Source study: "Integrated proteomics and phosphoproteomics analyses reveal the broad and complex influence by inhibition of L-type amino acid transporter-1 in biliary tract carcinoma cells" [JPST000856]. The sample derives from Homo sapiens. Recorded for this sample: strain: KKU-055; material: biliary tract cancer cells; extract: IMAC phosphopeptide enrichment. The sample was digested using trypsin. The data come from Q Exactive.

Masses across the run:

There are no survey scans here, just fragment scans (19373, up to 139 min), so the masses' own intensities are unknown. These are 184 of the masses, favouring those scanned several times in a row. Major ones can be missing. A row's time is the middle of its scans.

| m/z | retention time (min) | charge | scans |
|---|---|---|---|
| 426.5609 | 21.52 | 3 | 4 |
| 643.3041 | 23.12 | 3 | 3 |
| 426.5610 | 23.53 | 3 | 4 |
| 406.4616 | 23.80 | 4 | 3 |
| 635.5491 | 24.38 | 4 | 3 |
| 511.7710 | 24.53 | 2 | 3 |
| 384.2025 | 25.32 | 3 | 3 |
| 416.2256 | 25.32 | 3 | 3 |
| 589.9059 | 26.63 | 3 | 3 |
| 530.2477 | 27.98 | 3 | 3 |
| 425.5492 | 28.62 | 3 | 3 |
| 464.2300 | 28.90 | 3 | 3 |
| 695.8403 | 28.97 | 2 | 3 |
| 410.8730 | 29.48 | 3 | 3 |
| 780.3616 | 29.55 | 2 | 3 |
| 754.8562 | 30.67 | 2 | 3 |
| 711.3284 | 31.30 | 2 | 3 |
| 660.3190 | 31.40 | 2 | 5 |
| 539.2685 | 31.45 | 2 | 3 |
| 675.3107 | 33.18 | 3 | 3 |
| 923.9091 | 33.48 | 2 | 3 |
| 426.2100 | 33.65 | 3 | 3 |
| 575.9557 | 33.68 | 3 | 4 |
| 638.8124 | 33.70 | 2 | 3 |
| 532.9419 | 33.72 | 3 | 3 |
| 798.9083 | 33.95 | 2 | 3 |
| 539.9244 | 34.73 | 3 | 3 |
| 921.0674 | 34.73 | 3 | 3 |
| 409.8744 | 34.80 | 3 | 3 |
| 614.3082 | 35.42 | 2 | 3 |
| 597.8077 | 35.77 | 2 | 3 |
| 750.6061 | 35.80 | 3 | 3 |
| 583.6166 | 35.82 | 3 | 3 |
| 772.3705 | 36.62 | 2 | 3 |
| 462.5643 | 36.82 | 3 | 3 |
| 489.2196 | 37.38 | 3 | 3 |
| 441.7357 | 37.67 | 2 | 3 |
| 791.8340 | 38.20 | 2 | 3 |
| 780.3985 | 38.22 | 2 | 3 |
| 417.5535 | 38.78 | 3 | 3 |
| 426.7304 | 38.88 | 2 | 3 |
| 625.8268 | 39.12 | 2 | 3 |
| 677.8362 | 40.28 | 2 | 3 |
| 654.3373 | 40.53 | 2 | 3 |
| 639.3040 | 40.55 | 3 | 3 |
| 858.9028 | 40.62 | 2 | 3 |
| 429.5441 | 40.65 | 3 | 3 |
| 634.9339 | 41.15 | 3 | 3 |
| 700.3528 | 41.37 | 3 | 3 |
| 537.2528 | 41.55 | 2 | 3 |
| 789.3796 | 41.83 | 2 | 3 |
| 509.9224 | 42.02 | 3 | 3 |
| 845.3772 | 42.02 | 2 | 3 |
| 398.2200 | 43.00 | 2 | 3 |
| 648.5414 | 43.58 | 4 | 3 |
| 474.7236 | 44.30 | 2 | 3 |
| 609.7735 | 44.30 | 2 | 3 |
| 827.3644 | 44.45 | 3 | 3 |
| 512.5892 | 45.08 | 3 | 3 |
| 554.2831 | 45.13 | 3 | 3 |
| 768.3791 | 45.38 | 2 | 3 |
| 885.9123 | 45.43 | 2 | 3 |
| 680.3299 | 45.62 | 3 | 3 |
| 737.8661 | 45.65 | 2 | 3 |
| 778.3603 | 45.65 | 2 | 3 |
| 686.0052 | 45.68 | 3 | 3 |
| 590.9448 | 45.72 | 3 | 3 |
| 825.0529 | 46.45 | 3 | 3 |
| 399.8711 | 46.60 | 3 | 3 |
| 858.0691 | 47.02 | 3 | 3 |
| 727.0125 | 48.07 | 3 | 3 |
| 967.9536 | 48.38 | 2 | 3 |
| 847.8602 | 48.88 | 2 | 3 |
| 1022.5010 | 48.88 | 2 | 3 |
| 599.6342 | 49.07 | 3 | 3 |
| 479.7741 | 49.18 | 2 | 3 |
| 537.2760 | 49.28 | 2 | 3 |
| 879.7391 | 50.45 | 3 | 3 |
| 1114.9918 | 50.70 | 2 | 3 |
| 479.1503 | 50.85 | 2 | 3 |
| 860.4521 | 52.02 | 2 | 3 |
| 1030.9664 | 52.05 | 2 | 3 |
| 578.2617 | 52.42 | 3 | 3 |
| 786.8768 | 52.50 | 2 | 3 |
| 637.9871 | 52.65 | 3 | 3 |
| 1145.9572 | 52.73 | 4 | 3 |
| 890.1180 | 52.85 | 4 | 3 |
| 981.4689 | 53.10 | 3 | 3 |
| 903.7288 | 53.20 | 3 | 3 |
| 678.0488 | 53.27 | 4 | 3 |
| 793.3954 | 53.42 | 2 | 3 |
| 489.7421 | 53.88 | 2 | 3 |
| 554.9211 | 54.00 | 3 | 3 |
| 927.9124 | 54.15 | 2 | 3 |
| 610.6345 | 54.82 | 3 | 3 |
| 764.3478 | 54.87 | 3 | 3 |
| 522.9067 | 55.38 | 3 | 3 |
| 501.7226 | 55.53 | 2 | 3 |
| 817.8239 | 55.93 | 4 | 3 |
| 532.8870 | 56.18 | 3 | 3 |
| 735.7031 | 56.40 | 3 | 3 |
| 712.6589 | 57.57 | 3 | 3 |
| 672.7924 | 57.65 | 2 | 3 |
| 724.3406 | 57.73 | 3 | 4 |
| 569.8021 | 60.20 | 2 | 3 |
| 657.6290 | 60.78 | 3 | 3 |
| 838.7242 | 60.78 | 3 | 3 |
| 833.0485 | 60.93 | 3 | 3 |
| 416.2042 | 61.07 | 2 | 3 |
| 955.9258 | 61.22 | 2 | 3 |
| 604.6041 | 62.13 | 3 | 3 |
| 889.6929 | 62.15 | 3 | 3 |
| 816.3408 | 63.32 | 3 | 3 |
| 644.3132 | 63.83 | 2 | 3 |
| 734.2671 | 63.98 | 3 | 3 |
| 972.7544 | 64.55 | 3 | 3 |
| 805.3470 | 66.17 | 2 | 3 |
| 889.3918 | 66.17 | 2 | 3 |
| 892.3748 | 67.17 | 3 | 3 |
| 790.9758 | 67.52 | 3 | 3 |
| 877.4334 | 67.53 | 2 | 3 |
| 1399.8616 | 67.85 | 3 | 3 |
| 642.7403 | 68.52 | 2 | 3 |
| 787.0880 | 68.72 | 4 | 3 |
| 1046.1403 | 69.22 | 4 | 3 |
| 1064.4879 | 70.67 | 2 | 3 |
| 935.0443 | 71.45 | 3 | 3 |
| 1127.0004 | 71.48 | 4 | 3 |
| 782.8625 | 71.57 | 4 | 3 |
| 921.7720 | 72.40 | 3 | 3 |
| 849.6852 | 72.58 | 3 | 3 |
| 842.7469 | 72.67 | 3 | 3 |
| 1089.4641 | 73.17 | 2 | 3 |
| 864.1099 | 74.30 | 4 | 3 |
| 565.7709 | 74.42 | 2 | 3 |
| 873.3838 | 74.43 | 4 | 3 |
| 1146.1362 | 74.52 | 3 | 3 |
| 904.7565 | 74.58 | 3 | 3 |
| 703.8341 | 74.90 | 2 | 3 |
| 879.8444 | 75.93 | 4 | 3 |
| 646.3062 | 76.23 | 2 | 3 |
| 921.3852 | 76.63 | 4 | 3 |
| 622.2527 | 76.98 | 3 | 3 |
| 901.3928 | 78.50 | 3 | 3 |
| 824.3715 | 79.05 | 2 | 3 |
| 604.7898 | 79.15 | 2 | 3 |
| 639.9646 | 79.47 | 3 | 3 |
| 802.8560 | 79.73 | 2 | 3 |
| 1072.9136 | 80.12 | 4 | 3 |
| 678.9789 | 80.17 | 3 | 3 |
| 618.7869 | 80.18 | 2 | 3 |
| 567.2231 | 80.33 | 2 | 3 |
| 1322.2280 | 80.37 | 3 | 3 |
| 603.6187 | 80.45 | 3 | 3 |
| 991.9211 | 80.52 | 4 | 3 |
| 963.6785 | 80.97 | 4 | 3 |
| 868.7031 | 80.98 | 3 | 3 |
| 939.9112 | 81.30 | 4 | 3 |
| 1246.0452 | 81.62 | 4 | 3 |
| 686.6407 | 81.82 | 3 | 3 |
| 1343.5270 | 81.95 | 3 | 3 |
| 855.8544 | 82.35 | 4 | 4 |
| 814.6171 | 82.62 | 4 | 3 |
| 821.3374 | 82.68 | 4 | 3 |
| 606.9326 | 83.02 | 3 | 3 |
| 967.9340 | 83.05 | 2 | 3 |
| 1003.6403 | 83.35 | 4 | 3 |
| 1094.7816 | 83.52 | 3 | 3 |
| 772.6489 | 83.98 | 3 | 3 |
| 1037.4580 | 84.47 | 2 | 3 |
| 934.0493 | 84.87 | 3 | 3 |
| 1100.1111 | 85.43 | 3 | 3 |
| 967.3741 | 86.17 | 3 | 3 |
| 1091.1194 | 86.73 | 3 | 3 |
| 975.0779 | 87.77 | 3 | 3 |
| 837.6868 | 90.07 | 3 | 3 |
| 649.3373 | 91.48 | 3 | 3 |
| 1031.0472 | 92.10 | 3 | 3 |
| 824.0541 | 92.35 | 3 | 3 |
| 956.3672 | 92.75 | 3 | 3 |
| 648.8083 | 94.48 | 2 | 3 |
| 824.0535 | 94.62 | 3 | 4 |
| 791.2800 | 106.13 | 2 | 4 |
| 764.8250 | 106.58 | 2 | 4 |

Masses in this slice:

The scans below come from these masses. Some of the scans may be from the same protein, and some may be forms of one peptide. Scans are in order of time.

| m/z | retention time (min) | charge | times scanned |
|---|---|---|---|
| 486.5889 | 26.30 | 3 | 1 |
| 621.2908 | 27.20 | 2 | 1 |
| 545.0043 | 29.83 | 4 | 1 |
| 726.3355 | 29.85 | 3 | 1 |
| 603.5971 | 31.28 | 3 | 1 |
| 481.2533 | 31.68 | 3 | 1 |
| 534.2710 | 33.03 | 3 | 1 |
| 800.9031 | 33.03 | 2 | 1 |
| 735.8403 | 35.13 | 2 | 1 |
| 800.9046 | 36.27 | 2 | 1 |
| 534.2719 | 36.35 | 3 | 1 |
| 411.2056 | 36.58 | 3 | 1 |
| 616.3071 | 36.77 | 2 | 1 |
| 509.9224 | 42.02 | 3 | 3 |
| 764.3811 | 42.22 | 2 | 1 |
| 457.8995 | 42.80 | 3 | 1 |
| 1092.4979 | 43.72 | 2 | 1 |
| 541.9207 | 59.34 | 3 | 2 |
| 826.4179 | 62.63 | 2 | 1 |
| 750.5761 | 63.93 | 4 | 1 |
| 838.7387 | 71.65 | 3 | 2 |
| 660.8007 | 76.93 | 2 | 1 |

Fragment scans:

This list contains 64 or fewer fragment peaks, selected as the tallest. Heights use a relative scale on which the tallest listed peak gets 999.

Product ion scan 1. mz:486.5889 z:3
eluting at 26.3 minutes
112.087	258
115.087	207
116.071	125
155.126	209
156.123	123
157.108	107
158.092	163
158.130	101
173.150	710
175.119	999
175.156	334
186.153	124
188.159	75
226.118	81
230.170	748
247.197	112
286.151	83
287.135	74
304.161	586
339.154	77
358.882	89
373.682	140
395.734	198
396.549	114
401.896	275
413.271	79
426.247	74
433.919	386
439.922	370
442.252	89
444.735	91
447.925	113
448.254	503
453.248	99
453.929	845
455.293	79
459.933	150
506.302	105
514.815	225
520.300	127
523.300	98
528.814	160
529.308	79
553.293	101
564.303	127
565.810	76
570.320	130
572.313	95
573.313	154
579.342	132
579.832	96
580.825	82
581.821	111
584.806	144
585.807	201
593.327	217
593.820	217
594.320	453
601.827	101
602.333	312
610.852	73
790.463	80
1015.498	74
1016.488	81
Candidate sequences: {"(+229.16)-S(+79.97)RDK(+229.16)EER": "98%"}
Peak assignments: y1 +R 175.119; y2 +E 304.161; y4 +K(+229.16)E 790.463; y4^2 395.734; y5^2 +D 453.248; y1-H2O 157.108; y1-NH3 158.092; y2-H2O 286.151; y2-NH3 287.135; y5-NH3^2 444.735; b2-H3PO4 455.293; b3-H3PO4 570.320; b5-H3PO4^2 528.814; precursor-H3PO4^3 453.929; int(DK(+229.16)E) 602.333; immonium R-NH3 112.087; cleaved tag 230.170

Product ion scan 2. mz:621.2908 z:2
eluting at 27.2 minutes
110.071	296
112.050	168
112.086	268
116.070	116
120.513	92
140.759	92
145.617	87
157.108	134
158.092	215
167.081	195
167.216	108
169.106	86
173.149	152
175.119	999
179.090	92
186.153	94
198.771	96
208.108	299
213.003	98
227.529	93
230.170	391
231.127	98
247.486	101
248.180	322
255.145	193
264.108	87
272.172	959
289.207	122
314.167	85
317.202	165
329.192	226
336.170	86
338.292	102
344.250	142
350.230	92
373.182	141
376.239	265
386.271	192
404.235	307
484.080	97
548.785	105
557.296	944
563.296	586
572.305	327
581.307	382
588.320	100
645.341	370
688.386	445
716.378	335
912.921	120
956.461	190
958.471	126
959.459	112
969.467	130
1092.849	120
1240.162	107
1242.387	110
Candidate sequences: {"(+229.16)-SSPSGASS(+79.97)PR": "95%"}
Peak assignments: y1 +R 175.119; y2 +P 272.172; b1 +(+229.16)-S 317.202; b2 +S 404.235; b4 +PS 588.320; b5 +G 645.341; b6 +A 716.378; y1-H2O 157.108; y1-NH3 158.092; y2-NH3 255.145; a1 289.207; a2 376.239; a6 688.386; precursor-H3PO4^2 572.305; immonium R-NH3 112.086; cleaved tag 230.170

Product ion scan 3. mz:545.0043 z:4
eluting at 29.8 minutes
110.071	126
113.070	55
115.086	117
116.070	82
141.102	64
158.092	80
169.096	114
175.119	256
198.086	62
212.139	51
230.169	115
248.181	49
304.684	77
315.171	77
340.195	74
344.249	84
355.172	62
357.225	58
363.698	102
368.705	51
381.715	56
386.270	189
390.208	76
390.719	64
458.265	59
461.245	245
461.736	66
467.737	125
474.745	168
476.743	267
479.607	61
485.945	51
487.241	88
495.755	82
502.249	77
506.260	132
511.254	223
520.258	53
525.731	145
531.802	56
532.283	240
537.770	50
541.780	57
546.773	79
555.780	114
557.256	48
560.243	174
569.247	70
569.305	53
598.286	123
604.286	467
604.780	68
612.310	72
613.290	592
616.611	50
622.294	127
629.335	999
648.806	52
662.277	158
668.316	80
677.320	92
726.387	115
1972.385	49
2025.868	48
Candidate sequences: {"(+229.16)-RHSS(+79.97)TGDSADAGPPAAGSAR": "50%", "(+229.16)-RHS(+79.97)STGDSADAGPPAAGSAR": "45%"}
Peak assignments (top candidate): y1 +R 175.119; y4 +GSA 390.208; y5 +A 461.245; y6 +A 532.283; y7 +P 629.335; y7^2 315.171; y8 +P 726.387; y8^2 363.698; b1 +(+229.16)-R 386.270; b7^2 525.731; b8^2 +S 569.247; b10^2 +AD 662.277; y1-NH3 158.092; y7-NH3 612.310; b4-H3PO4^2 340.195; b5-H3PO4^2 390.719; b7-H3PO4^2 476.743; b8-H3PO4^2 520.258; b8-H2O^2 560.243; b9-H3PO4^2 555.780; b10-H3PO4^2 613.290; b11-H3PO4^2 648.806; b12-H3PO4^2 677.320; int(PA-CO) 141.102; int(PA) 169.096; immonium H 110.071; cleaved tag 230.169

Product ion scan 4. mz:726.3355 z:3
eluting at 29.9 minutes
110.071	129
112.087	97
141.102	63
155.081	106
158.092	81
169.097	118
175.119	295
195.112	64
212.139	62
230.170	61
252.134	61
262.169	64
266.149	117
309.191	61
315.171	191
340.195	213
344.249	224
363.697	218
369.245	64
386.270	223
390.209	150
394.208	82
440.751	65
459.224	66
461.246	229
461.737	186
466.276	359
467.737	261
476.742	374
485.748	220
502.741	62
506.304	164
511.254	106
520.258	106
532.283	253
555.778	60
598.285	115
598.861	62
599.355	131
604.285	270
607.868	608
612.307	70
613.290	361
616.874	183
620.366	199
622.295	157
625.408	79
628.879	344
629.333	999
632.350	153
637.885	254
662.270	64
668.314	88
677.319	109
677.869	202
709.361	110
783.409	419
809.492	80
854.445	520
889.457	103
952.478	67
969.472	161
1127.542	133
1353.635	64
Candidate sequences: {"(+229.16)-RHSS(+79.97)TGDSADAGPPAAGSAR": "65%", "(+229.16)-RHS(+79.97)STGDSADAGPPAAGSAR": "30%"}
Peak assignments (top candidate): y1 +R 175.119; y4 +GSA 390.209; y5 +A 461.246; y6 +A 532.283; y7 +P 629.333; y7^2 315.171; y8^2 +P 363.697; y9 +G 783.409; y10 +A 854.445; y11 +D 969.472; y13 +SA 1127.542; b1 +(+229.16)-R 386.270; b2^2 +H 262.169; y1-NH3 158.092; y7-NH3 612.307; y8-NH3 709.361; b2-NH3 506.304; b4-H3PO4^2 340.195; b7-H3PO4 952.478; b7-H3PO4^2 476.742; b8-H3PO4^2 520.258; b9-H3PO4^2 555.778; b10-H3PO4^2 613.290; b12-H3PO4 1353.635; b12-H3PO4^2 677.319; int(PA-CO) 141.102; int(GP) 155.081; int(PA) 169.097; int(PP) 195.112; int(GPP) 252.134; int(PPA) 266.149; int(PPAAG) 394.208; immonium H 110.071; immonium R-NH3 112.087; cleaved tag 230.170

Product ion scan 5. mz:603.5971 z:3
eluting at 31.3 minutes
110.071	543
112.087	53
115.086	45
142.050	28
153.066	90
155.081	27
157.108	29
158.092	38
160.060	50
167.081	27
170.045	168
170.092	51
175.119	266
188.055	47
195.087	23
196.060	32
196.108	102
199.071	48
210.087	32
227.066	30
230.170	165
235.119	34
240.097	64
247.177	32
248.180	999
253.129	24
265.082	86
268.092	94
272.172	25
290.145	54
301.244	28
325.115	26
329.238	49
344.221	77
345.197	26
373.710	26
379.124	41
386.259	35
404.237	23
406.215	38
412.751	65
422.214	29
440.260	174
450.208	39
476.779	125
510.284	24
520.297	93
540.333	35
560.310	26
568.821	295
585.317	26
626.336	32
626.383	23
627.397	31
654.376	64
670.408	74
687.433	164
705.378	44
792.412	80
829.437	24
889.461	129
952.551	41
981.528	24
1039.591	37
Candidate sequences: {"(+229.16)-SAVLHSQSS(+79.97)SSSS(+79.97)R": "10%", "(+229.16)-SAVLHSQSS(+79.97)S(+79.97)SSSR": "10%", "(+229.16)-SAVLHSQSS(+79.97)SS(+79.97)SSR": "10%", "(+229.16)-SAVLHSQSSS(+79.97)SSS(+79.97)R": "10%", "anything else": "60%"}
Peak assignments (top candidate): y1 +R 175.119; b6^2 412.751; b7 +Q 952.551; b7^2 476.779; b8 +S 1039.591; b8^2 520.297; y1-NH3 158.092; immonium H 110.071; immonium R-NH3 112.087

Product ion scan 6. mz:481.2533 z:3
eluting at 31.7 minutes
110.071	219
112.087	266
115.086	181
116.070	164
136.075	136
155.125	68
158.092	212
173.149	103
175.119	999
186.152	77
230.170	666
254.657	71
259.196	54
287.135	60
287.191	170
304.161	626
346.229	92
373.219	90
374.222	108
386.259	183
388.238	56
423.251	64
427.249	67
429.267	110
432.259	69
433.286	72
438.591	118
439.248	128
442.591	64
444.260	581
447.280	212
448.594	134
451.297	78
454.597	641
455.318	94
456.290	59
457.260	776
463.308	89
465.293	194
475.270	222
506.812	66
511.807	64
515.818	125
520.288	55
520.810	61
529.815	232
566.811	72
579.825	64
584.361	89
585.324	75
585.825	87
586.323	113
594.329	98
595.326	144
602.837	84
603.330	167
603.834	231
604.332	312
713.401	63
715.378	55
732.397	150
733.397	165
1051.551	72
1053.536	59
Candidate sequences: {"(+229.16)-GST(+79.97)PK(+229.16)EER": "98%"}
Peak assignments: y1 +R 175.119; y2 +E 304.161; y5^2 +PK(+229.16)E 444.260; b1 +(+229.16)-G 287.191; b2 +S 374.222; y1-NH3 158.092; y2-NH3 287.135; b3-H3PO4 457.260; b5-H3PO4^2 456.290; b6-H3PO4^2 520.810; a1 259.196; a2 346.229; precursor-H3PO4^3 448.594; int(PK(+229.16)E) 584.361; int(PK(+229.16)EE) 713.401; immonium R-NH3 112.087; cleaved tag 230.170

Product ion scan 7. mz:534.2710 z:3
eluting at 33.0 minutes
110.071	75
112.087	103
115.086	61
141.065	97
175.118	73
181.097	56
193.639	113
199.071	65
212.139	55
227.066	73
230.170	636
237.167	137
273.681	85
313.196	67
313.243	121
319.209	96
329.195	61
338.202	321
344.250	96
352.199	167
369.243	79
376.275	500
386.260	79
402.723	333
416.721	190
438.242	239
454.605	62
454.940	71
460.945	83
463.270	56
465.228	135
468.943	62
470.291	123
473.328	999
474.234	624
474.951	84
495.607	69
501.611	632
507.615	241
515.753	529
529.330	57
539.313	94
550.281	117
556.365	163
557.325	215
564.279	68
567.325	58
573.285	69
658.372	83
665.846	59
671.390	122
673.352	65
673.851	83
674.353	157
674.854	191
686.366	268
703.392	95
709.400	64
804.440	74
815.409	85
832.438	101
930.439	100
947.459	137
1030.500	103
Candidate sequences: {"(+229.16)-RTSEEDT(+79.97)PK(+229.16)": "99%"}
Peak assignments: y1 +K(+229.16) 376.275; y2 +P 473.328; y2^2 237.167; b1^2 +(+229.16)-R 193.639; b4 +TSE 703.392; b4^2 352.199; b5 +E 832.438; b5^2 416.721; b6 +D 947.459; b6^2 474.234; y3-H3PO4 556.365; y4-H3PO4 671.390; b2-NH3 470.291; b3-NH3 557.325; b4-NH3 686.366; b5-NH3 815.409; b6-NH3 930.439; b6-H2O^2 465.228; b7-H3PO4 1030.500; b7-H3PO4^2 515.753; b8-H3PO4^2 564.279; a5 804.440; precursor-H3PO4^3 501.611; immonium R-NH3 112.087; cleaved tag 230.170

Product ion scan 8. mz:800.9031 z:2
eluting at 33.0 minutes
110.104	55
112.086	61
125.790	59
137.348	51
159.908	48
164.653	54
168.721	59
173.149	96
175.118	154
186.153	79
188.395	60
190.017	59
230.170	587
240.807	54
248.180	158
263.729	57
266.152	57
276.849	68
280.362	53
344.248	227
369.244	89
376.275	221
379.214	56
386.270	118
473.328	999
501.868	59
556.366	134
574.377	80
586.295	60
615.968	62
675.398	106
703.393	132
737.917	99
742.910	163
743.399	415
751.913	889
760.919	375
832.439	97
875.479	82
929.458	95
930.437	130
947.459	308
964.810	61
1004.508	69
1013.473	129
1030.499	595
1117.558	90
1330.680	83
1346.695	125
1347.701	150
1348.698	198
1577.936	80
Same neutral mass as scan 7, at another charge and at about the same time. Recurring here: that scan's b4, b5, b6, y1 and y2.
Candidate sequences: {"(+229.16)-RTSEEDT(+79.97)PK(+229.16)": "99%"}
Peak assignments: y1 +K(+229.16) 376.275; y2 +P 473.328; b1 +(+229.16)-R 386.270; b4 +TSE 703.393; b5 +E 832.439; b6 +D 947.459; y3-H3PO4 556.366; y8-H3PO4 1117.558; b6-H2O 929.458; b6-NH3 930.437; b7-H3PO4 1030.499; a4 675.398; precursor-H3PO4^2 751.913; immonium R-NH3 112.086; cleaved tag 230.170

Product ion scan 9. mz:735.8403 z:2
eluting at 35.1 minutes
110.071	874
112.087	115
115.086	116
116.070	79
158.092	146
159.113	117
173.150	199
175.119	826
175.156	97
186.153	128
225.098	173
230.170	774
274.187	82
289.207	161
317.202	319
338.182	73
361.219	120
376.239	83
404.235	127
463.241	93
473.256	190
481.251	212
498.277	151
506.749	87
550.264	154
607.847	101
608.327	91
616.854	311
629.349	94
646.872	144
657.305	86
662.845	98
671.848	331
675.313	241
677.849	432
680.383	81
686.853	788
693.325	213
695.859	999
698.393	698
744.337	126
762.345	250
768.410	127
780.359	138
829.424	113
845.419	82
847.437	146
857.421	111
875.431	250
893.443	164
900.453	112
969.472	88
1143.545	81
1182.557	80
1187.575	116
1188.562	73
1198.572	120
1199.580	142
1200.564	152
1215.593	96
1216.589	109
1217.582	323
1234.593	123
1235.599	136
Candidate sequences: {"(+229.16)-SSS(+79.97)SDSIHSVR": "95%"}
Peak assignments: y1 +R 175.119; y2 +V 274.187; y3 +S 361.219; y4 +H 498.277; y6 +SI 698.393; y8 +SD 900.453; b1 +(+229.16)-S 317.202; b2 +S 404.235; y1-NH3 158.092; y4-NH3 481.251; y6-H2O 680.383; y9-H3PO4 969.472; b3-H3PO4 473.256; b5-H3PO4 675.313; b6-H3PO4 762.345; b7-H3PO4 875.431; b8-H3PO4^2 506.749; b9-H3PO4^2 550.264; a1 289.207; a2 376.239; precursor-H3PO4^2 686.853; int(HS) 225.098; int(SIH) 338.182; immonium H 110.071; immonium R-NH3 112.087; cleaved tag 230.170

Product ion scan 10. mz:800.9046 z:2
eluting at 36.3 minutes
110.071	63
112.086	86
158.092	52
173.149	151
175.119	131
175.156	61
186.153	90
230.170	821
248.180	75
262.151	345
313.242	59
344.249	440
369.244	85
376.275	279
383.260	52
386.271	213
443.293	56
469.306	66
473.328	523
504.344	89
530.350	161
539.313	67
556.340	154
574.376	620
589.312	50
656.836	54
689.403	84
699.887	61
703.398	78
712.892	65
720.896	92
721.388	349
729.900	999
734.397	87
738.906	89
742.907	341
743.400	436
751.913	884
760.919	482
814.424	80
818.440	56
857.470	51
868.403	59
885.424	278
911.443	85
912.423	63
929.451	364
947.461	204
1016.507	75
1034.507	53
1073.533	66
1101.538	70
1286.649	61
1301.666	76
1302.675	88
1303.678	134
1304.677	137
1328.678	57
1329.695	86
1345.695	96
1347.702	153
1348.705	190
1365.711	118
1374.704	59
The same precursor as scan 8, but 3 min later. A modification may sit on another residue here, which would move the fragments between the two sites. The peaks in common include that scan's b1, y1 and y2.
Candidate sequences: {"(+229.16)-RTS(+79.97)EEDTPK(+229.16)": "65%", "(+229.16)-RT(+79.97)SEEDTPK(+229.16)": "35%"}
Peak assignments (top candidate): y1 +K(+229.16) 376.275; y2 +P 473.328; y3 +T 574.376; y4 +D 689.403; y5 +E 818.440; b1 +(+229.16)-R 386.271; y7-H3PO4 1016.507; b2-H2O 469.306; b3-H3PO4 556.340; b5-H3PO4 814.424; b6-H3PO4 929.451; precursor-H3PO4^2 751.913; immonium R-NH3 112.086; cleaved tag 230.170

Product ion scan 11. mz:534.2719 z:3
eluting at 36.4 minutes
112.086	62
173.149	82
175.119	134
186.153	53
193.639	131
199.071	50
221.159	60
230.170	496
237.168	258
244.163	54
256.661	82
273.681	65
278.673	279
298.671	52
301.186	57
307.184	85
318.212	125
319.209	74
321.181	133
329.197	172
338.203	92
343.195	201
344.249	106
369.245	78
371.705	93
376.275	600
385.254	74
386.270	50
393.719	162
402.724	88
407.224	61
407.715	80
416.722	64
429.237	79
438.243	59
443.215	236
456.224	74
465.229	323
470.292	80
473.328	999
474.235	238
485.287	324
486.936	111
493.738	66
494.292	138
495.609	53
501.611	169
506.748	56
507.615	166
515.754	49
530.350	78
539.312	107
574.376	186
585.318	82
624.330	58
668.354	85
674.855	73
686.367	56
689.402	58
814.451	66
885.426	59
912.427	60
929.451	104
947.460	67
The same neutral mass as scan 8, at another charge, but 3 min later. A modification may sit on another residue here, which would move the fragments between the two sites. The peaks in common include that scan's b1, y1 and y2.
Candidate sequences: {"(+229.16)-RTS(+79.97)EEDTPK(+229.16)": "98%"}
Peak assignments: y1 +K(+229.16) 376.275; y2 +P 473.328; y2^2 237.168; y3 +T 574.376; y4 +D 689.402; b1 +(+229.16)-R 386.270; b1^2 193.639; b2^2 +T 244.163; b2-NH3 470.292; b3-H3PO4^2 278.673; b4-H3PO4^2 343.195; b5-H3PO4^2 407.715; b6-H3PO4 929.451; b6-H3PO4^2 465.229; b7-H3PO4^2 515.754; precursor-H3PO4^3 501.611; immonium R-NH3 112.086; cleaved tag 230.170

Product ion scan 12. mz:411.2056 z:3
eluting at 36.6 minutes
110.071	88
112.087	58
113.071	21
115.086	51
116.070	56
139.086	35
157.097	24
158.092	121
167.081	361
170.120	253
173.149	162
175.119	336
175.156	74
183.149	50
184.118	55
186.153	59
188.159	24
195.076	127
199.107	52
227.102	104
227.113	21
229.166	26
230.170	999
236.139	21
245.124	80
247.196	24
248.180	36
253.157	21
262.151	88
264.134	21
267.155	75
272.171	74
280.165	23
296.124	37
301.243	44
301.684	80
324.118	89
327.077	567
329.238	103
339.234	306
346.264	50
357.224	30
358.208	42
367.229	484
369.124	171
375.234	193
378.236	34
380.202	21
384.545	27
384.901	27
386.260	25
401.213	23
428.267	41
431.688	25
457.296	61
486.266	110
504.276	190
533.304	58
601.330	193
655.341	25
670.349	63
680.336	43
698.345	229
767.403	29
Candidate sequences: {"(+229.16)-HPS(+79.97)PELSR": "99%"}
Peak assignments: y1 +R 175.119; y2 +S 262.151; y3 +L 375.234; y4 +E 504.276; y5 +P 601.330; b1 +(+229.16)-H 367.229; b1^2 184.118; y1-NH3 158.092; y2-NH3 245.124; y3-H2O 357.224; y3-NH3 358.208; y4-H2O 486.266; y6-H3PO4 670.349; y7-H3PO4 767.403; b3-H3PO4 533.304; b3-H3PO4^2 267.155; b5-H3PO4^2 380.202; a1 339.234; immonium H 110.071; immonium R-NH3 112.087; cleaved tag 230.170

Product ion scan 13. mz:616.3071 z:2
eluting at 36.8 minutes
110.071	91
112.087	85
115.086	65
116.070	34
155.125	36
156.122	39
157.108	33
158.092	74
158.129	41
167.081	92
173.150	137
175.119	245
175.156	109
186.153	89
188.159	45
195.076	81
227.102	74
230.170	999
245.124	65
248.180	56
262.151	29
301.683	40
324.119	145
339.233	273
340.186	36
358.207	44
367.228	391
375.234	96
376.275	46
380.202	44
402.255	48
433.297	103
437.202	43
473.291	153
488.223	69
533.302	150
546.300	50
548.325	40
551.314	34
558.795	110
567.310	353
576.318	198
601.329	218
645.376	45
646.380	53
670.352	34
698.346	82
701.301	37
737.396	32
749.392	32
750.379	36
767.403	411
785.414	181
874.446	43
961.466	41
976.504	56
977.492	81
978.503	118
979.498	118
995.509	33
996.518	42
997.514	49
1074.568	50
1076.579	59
The same neutral mass as scan 12, at another charge and at about the same time. Recurring here: scan 12's b1, y1, y2, y3 and y5.
Candidate sequences: {"(+229.16)-HPS(+79.97)PELSR": "99%"}
Peak assignments: y1 +R 175.119; y2 +S 262.151; y3 +L 375.234; y5 +PE 601.329; b1 +(+229.16)-H 367.228; y1-H2O 157.108; y1-NH3 158.092; y2-NH3 245.124; y3-NH3 358.207; y6-H3PO4 670.352; y7-H3PO4 767.403; b3-H3PO4 533.302; b5-H3PO4^2 380.202; a1 339.233; int(PEL) 340.186; immonium H 110.071; immonium R-NH3 112.087; cleaved tag 230.170

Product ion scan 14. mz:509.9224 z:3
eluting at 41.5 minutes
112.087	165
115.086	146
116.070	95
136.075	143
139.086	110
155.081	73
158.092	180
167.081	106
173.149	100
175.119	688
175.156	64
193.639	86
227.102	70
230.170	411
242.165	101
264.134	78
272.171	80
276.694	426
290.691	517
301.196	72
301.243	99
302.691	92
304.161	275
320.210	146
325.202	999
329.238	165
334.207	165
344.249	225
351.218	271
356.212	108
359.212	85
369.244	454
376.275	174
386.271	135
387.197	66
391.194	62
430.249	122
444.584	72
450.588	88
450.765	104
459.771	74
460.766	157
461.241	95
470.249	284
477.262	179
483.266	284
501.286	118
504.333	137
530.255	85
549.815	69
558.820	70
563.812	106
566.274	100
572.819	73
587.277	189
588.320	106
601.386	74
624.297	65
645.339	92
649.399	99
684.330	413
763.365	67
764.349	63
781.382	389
Candidate sequences: {"(+229.16)-RPPS(+79.97)PPGPEER": "99%"}
Peak assignments: y1 +R 175.119; y2 +E 304.161; y4 +PE 530.255; y5 +G 587.277; y6 +P 684.330; y7 +P 781.382; y7^2 391.194; b1 +(+229.16)-R 386.271; b1^2 193.639; b2^2 +P 242.165; b3^2 +P 290.691; y1-NH3 158.092; y7-H2O 763.365; y7-NH3 764.349; b4-H3PO4 649.399; b4-H3PO4^2 325.202; b7-H3PO4^2 450.765; b9-H3PO4^2 563.812; precursor-H3PO4^3 477.262; int(PG) 155.081; int(PE) 227.102; immonium R-NH3 112.087; cleaved tag 230.170

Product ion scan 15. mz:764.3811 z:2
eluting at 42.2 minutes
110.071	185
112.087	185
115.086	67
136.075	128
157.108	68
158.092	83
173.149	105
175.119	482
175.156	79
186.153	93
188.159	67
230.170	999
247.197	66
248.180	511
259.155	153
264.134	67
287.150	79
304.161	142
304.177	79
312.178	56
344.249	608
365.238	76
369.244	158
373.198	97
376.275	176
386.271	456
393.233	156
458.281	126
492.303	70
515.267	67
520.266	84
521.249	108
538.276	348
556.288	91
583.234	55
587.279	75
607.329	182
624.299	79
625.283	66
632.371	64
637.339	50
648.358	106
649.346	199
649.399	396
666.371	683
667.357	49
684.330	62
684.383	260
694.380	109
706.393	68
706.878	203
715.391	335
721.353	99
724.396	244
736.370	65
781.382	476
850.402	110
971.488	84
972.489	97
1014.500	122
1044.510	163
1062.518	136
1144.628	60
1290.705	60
Same neutral mass as scan 14, in a different charge state. Shared peaks include that scan's b1, y1, y2, y5, y6 and y7.
Candidate sequences: {"(+229.16)-RPPS(+79.97)PPGPEER": "99%"}
Peak assignments: y1 +R 175.119; y2 +E 304.161; y5 +GPE 587.279; y6 +P 684.330; y7 +P 781.382; b1 +(+229.16)-R 386.271; y1-H2O 157.108; y1-NH3 158.092; y8-H3PO4 850.402; y10-H3PO4 1044.510; b4-H3PO4 649.399; precursor-H3PO4^2 715.391; immonium R-NH3 112.087; cleaved tag 230.170

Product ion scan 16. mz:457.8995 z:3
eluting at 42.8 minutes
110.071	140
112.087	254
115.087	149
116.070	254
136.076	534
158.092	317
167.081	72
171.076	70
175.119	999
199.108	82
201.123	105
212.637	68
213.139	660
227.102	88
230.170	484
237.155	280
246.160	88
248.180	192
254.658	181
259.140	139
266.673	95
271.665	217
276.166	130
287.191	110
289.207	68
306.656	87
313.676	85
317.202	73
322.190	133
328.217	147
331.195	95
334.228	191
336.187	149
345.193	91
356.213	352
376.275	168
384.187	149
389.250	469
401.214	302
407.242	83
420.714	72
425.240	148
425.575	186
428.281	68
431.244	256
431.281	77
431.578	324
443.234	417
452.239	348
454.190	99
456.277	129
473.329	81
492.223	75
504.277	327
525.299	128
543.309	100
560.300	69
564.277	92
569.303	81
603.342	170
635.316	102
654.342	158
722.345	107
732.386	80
Candidate sequences: {"(+229.16)-SRS(+79.97)EVDLTR": "99%"}
Peak assignments: y1 +R 175.119; y2 +T 276.166; y3 +L 389.250; y4 +D 504.277; y5 +V 603.342; y6 +E 732.386; b1 +(+229.16)-S 317.202; b2^2 +R 237.155; b6^2 492.223; y1-NH3 158.092; y2-NH3 259.140; b2-NH3 456.277; b3-H3PO4^2 271.665; b4-H3PO4^2 336.187; b6-H3PO4^2 443.234; a1 289.207; precursor-H3PO4^3 425.240; immonium R-NH3 112.087; cleaved tag 230.170; precursor-H3PO4^3+i 425.575

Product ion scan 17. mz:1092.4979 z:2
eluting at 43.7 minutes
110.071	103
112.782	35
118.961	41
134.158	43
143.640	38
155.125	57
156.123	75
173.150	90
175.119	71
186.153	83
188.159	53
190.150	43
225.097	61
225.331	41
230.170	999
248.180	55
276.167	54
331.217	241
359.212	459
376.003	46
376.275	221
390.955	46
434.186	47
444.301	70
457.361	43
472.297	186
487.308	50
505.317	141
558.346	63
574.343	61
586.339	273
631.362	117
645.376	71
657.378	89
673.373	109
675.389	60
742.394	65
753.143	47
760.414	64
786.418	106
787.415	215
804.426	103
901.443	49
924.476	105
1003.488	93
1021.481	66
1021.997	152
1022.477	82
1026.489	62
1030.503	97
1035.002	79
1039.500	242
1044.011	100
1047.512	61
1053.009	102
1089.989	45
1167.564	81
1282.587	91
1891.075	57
Candidate sequences: {"(+229.16)-ELNSNHDGADETS(+79.97)EK(+229.16)": "95%", "(+229.16)-ELNSNHDGADET(+79.97)SEK(+229.16)": "5%"}
Peak assignments (top candidate): y1 +K(+229.16) 376.275; y2 +E 505.317; b1 +(+229.16)-E 359.212; b2 +L 472.297; b3 +N 586.339; b4 +S 673.373; b5 +N 787.415; b6 +H 924.476; b7 +D 1039.500; b9 +GA 1167.564; b10 +D 1282.587; y2-H2O 487.308; y3-H3PO4 574.343; y4-H3PO4 675.389; y5-H3PO4 804.426; y8-H3PO4 1047.512; b7-H2O 1021.481; b7-NH3 1022.477; a1 331.217; a2 444.301; a3 558.346; a4 645.376; immonium H 110.071; cleaved tag 230.170

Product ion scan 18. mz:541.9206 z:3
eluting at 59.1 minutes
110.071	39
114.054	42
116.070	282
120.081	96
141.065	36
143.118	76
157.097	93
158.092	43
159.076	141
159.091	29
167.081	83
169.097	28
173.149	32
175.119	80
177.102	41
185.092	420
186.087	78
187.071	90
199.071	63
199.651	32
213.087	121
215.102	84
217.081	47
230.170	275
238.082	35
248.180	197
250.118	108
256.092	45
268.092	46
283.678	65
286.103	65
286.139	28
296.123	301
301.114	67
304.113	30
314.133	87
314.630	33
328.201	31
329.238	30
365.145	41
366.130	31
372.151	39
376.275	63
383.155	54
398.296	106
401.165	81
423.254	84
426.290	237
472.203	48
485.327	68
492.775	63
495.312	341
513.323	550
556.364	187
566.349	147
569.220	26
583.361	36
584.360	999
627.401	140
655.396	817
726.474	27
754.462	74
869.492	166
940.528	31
Candidate sequences: {"(+229.16)-PVSAAVDANASES(+79.97)P": "95%"}
Peak assignments: y1 +P 116.070; b2 +(+229.16)-PV 426.290; b3 +S 513.323; b4 +A 584.360; b5 +A 655.396; b6 +V 754.462; b7 +D 869.492; b8 +A 940.528; y2-H3PO4 185.092; y3-H3PO4 314.133; y4-H3PO4 401.165; y5-H3PO4 472.203; b3-H2O 495.312; b4-H2O 566.349; a2 398.296; a3 485.327; a4 556.364; a5 627.401; a6 726.474; int(SA-H2O) 141.065; int(AN-CO) 158.092; int(SA) 159.076; int(AN) 186.087; int(DA) 187.071; int(SE-H2O) 199.071; int(VD) 215.102; int(SE) 217.081; int(AVD) 286.139; int(DAN) 301.114; int(DANA) 372.151; cleaved tag 230.170

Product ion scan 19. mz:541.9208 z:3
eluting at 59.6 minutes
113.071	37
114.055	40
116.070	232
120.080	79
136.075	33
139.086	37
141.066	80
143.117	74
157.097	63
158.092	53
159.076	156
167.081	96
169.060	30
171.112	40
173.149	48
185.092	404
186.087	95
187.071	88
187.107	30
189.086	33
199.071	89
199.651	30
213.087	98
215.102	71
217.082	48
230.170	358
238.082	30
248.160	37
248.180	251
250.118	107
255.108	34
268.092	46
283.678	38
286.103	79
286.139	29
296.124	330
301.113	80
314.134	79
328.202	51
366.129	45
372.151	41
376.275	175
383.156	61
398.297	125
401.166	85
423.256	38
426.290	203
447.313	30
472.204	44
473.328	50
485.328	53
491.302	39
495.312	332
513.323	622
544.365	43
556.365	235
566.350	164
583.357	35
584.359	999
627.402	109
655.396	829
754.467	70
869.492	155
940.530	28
Same precursor as scan 18. The peaks in common include that scan's b2, b3, b4, b5, b6, b7, b8 and y1.
Candidate sequences: {"(+229.16)-PVSAAVDANASES(+79.97)P": "95%"}
Peak assignments: y1 +P 116.070; b2 +(+229.16)-PV 426.290; b3 +S 513.323; b4 +A 584.359; b5 +A 655.396; b6 +V 754.467; b7 +D 869.492; b8 +A 940.530; y2-H3PO4 185.092; y3-H3PO4 314.134; y4-H3PO4 401.166; y5-H3PO4 472.204; b3-H2O 495.312; b4-H2O 566.350; a2 398.297; a3 485.328; a4 556.365; a5 627.402; int(SA-H2O) 141.066; int(AV-CO) 143.117; int(AN-CO) 158.092; int(SA) 159.076; int(AV) 171.112; int(AN) 186.087; int(DA) 187.071; int(VS) 187.107; int(SE-CO) 189.086; int(SE-H2O) 199.071; int(VD) 215.102; int(SE) 217.082; int(AVD) 286.139; int(DAN) 301.113; int(DANA) 372.151; cleaved tag 230.170

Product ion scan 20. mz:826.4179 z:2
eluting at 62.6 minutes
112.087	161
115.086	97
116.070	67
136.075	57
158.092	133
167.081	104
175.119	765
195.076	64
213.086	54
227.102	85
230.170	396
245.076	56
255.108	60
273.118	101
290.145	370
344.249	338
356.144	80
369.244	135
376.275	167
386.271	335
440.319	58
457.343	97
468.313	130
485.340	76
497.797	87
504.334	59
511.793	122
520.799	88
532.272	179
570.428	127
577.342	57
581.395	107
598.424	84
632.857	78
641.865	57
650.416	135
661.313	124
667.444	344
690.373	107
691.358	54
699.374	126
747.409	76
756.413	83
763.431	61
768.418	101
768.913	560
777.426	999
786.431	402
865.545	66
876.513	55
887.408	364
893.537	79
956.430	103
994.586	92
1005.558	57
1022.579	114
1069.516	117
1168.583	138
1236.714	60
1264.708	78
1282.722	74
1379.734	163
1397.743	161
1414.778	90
Candidate sequences: {"(+229.16)-RVLS(+79.97)PEELEDR": "99%"}
Peak assignments: y1 +R 175.119; y2 +D 290.145; y4 +LE 532.272; y5 +E 661.313; y7 +PE 887.408; b1 +(+229.16)-R 386.271; b2 +V 485.340; b3 +L 598.424; y1-NH3 158.092; y2-NH3 273.118; y8-H3PO4 956.430; y9-H3PO4 1069.516; y10-H3PO4 1168.583; b2-NH3 468.313; b3-NH3 581.395; b4-H3PO4 667.444; b4-H2O 747.409; b6-H3PO4 893.537; b7-H3PO4 1022.579; b7-H3PO4^2 511.793; b9-H3PO4 1264.708; b9-H3PO4^2 632.857; b10-H3PO4 1379.734; b10-H3PO4^2 690.373; a2 457.343; a3 570.428; precursor-H3PO4^2 777.426; int(PE) 227.102; int(ED) 245.076; int(PEE) 356.144; immonium R-NH3 112.087; cleaved tag 230.170

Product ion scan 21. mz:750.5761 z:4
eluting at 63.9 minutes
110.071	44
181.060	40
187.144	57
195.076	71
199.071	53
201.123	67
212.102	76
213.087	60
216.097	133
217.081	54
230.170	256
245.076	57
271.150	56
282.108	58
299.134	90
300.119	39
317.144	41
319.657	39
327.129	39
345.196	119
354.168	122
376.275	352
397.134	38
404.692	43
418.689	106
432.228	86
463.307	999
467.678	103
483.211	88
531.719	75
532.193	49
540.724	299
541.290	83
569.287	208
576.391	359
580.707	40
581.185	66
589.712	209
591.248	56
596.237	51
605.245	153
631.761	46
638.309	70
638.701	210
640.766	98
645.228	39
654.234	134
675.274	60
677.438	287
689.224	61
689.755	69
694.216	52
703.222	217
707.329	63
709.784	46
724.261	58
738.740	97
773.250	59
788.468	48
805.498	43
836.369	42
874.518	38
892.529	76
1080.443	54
Candidate sequences: {"(+229.16)-DSHS(+79.97)S(+79.97)EEDEASSQTDLSQTISK(+229.16)": "99%"}
Peak assignments: y1 +K(+229.16) 376.275; y2 +S 463.307; y3 +I 576.391; y4 +T 677.438; y5 +Q 805.498; y6 +S 892.529; b1 +(+229.16)-D 345.196; b2 +S 432.228; b3 +H 569.287; b7^2 581.185; b8^2 +D 638.701; b9^2 +E 703.222; b10^2 +A 738.740; y5-NH3 788.468; y6-H2O 874.518; b4-H3PO4 638.309; b4-H3PO4^2 319.657; b6-H3PO4^2 467.678; b8-H3PO4^2 589.712; b9-H3PO4^2 654.234; b9-H2O^2 694.216; b10-H3PO4^2 689.755; b11-H2O^2 773.250; a3 541.290; int(TD-H2O) 199.071; int(LS) 201.123; int(SQ) 216.097; int(TD) 217.081; int(ED) 245.076; int(SQT-H2O) 299.134; int(SQT) 317.144; immonium H 110.071; cleaved tag 230.170

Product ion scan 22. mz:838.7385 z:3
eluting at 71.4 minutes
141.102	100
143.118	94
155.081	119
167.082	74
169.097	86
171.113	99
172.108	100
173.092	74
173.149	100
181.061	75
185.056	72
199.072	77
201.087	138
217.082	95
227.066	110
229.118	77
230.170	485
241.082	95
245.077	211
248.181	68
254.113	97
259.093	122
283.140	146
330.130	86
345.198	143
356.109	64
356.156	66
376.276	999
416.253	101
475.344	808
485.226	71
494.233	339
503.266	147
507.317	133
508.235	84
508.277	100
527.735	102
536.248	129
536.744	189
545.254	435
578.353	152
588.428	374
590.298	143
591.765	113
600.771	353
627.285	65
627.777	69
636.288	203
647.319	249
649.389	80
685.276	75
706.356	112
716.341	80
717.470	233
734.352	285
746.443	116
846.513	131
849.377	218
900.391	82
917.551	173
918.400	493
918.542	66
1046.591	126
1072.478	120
Candidate sequences: {"(+229.16)-N(+0.98)GT(+79.97)SGSDSPGQAVEAEEIVK(+229.16)": "90%"}
Peak assignments: y1 +K(+229.16) 376.276; y2 +V 475.344; y3 +I 588.428; y4 +E 717.470; y5 +E 846.513; y6 +A 917.551; y7 +E 1046.591; b1 +(+229.16)-N(+0.98) 345.198; b6-H3PO4 716.341; b8-H3PO4 918.400; b10-H3PO4 1072.478; int(PGQ) 283.140; int(EAE) 330.130; cleaved tag 230.170

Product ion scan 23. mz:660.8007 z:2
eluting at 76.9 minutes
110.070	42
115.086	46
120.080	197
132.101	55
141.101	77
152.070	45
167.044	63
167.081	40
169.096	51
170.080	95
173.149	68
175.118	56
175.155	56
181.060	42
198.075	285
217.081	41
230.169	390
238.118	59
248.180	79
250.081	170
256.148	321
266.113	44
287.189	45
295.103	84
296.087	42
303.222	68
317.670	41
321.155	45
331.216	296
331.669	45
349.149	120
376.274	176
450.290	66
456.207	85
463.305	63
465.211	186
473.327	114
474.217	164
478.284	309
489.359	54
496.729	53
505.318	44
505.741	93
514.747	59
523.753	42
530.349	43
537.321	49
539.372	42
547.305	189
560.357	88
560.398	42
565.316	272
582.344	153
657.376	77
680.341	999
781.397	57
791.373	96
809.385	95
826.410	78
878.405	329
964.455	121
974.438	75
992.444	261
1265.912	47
Candidate sequences: {"(+229.16)-TFSDES(+79.97)NVL": "99%"}
Peak assignments: y1 +L 132.101; b1 +(+229.16)-T 331.216; b2 +F 478.284; b3 +S 565.316; b4 +D 680.341; b5 +E 809.385; b3-H2O 547.305; b5-H2O 791.373; b6-H3PO4 878.405; b7-H3PO4 992.444; a1 303.222; a2 450.290; a3 537.321; immonium F 120.080; cleaved tag 230.169

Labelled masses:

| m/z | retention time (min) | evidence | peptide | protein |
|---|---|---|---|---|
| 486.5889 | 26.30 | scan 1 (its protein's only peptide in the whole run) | (+229.16)-S(+79.97)RDK(+229.16)EER | SNRNP70 (rests on one peptide) |
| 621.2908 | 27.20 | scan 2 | (+229.16)-SSPSGASS(+79.97)PR | MYCBP2 |
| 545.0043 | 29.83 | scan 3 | (+229.16)-RHSS(+79.97)TGDSADAGPPAAGSAR (site uncertain) | CRACD |
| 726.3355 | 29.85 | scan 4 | (+229.16)-RHSS(+79.97)TGDSADAGPPAAGSAR (site uncertain) | CRACD |
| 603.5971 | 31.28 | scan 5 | (+229.16)-SAVLHSQSS(+79.97)SSSS(+79.97)R (only a guess) | CHD1L, if the peptide is right |
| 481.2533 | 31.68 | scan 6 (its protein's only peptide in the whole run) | (+229.16)-GST(+79.97)PK(+229.16)EER | CTDSPL2 (rests on one peptide) |
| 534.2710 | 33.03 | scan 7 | (+229.16)-RTSEEDT(+79.97)PK(+229.16) | ING5 |
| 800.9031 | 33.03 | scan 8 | (+229.16)-RTSEEDT(+79.97)PK(+229.16) | ING5 |
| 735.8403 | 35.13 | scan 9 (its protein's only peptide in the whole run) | (+229.16)-SSS(+79.97)SDSIHSVR | SSH1 (rests on one peptide) |
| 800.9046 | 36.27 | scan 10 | (+229.16)-RTS(+79.97)EEDTPK(+229.16) (site uncertain) | ING5 |
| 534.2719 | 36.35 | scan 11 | (+229.16)-RTS(+79.97)EEDTPK(+229.16) | ING5 |
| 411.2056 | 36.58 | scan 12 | (+229.16)-HPS(+79.97)PELSR | MYCBP2 |
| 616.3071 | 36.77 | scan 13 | (+229.16)-HPS(+79.97)PELSR | MYCBP2 |
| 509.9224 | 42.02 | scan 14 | (+229.16)-RPPS(+79.97)PPGPEER | CRACD |
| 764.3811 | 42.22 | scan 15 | (+229.16)-RPPS(+79.97)PPGPEER | CRACD |
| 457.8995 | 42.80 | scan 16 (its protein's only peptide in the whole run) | (+229.16)-SRS(+79.97)EVDLTR | GMPR2 (rests on one peptide) |
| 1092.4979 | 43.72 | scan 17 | (+229.16)-ELNSNHDGADETS(+79.97)EK(+229.16) (site uncertain) | SET |
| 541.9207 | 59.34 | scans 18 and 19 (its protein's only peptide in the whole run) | (+229.16)-PVSAAVDANASES(+79.97)P | GORASP2 (rests on one peptide) |
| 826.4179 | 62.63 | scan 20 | (+229.16)-RVLS(+79.97)PEELEDR | CHD1L |
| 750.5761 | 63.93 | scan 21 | (+229.16)-DSHS(+79.97)S(+79.97)EEDEASSQTDLSQTISK(+229.16) | TOR1AIP1 |
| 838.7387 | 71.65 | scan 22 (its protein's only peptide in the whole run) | (+229.16)-N(+0.98)GT(+79.97)SGSDSPGQAVEAEEIVK(+229.16) | CTDSPL2 (rests on one peptide) |
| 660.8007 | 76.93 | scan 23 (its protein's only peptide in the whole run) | (+229.16)-TFSDES(+79.97)NVL | ATP11C (rests on one peptide) |

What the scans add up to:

- Scans 2, 12 and 13: 2 peptides of E3 ubiquitin-protein ligase MYCBP2 (MYCBP2, O75592). These scans cover residues 2832-2841 and 3517-3524 of its 4678 residues.
- Scans 3, 4, 14 and 15: 2 peptides of Capping protein-inhibiting regulator of actin dynamics (CRACD, Q6ZU35). These scans cover residues 871-890 and 1014-1024 of its 1233 residues.
- Scans 6 and 22: 2 peptides of CTD small phosphatase-like protein 2 (CTDSPL2, Q05D32). These scans cover residues 58-65 and 158-177 of its 466 residues.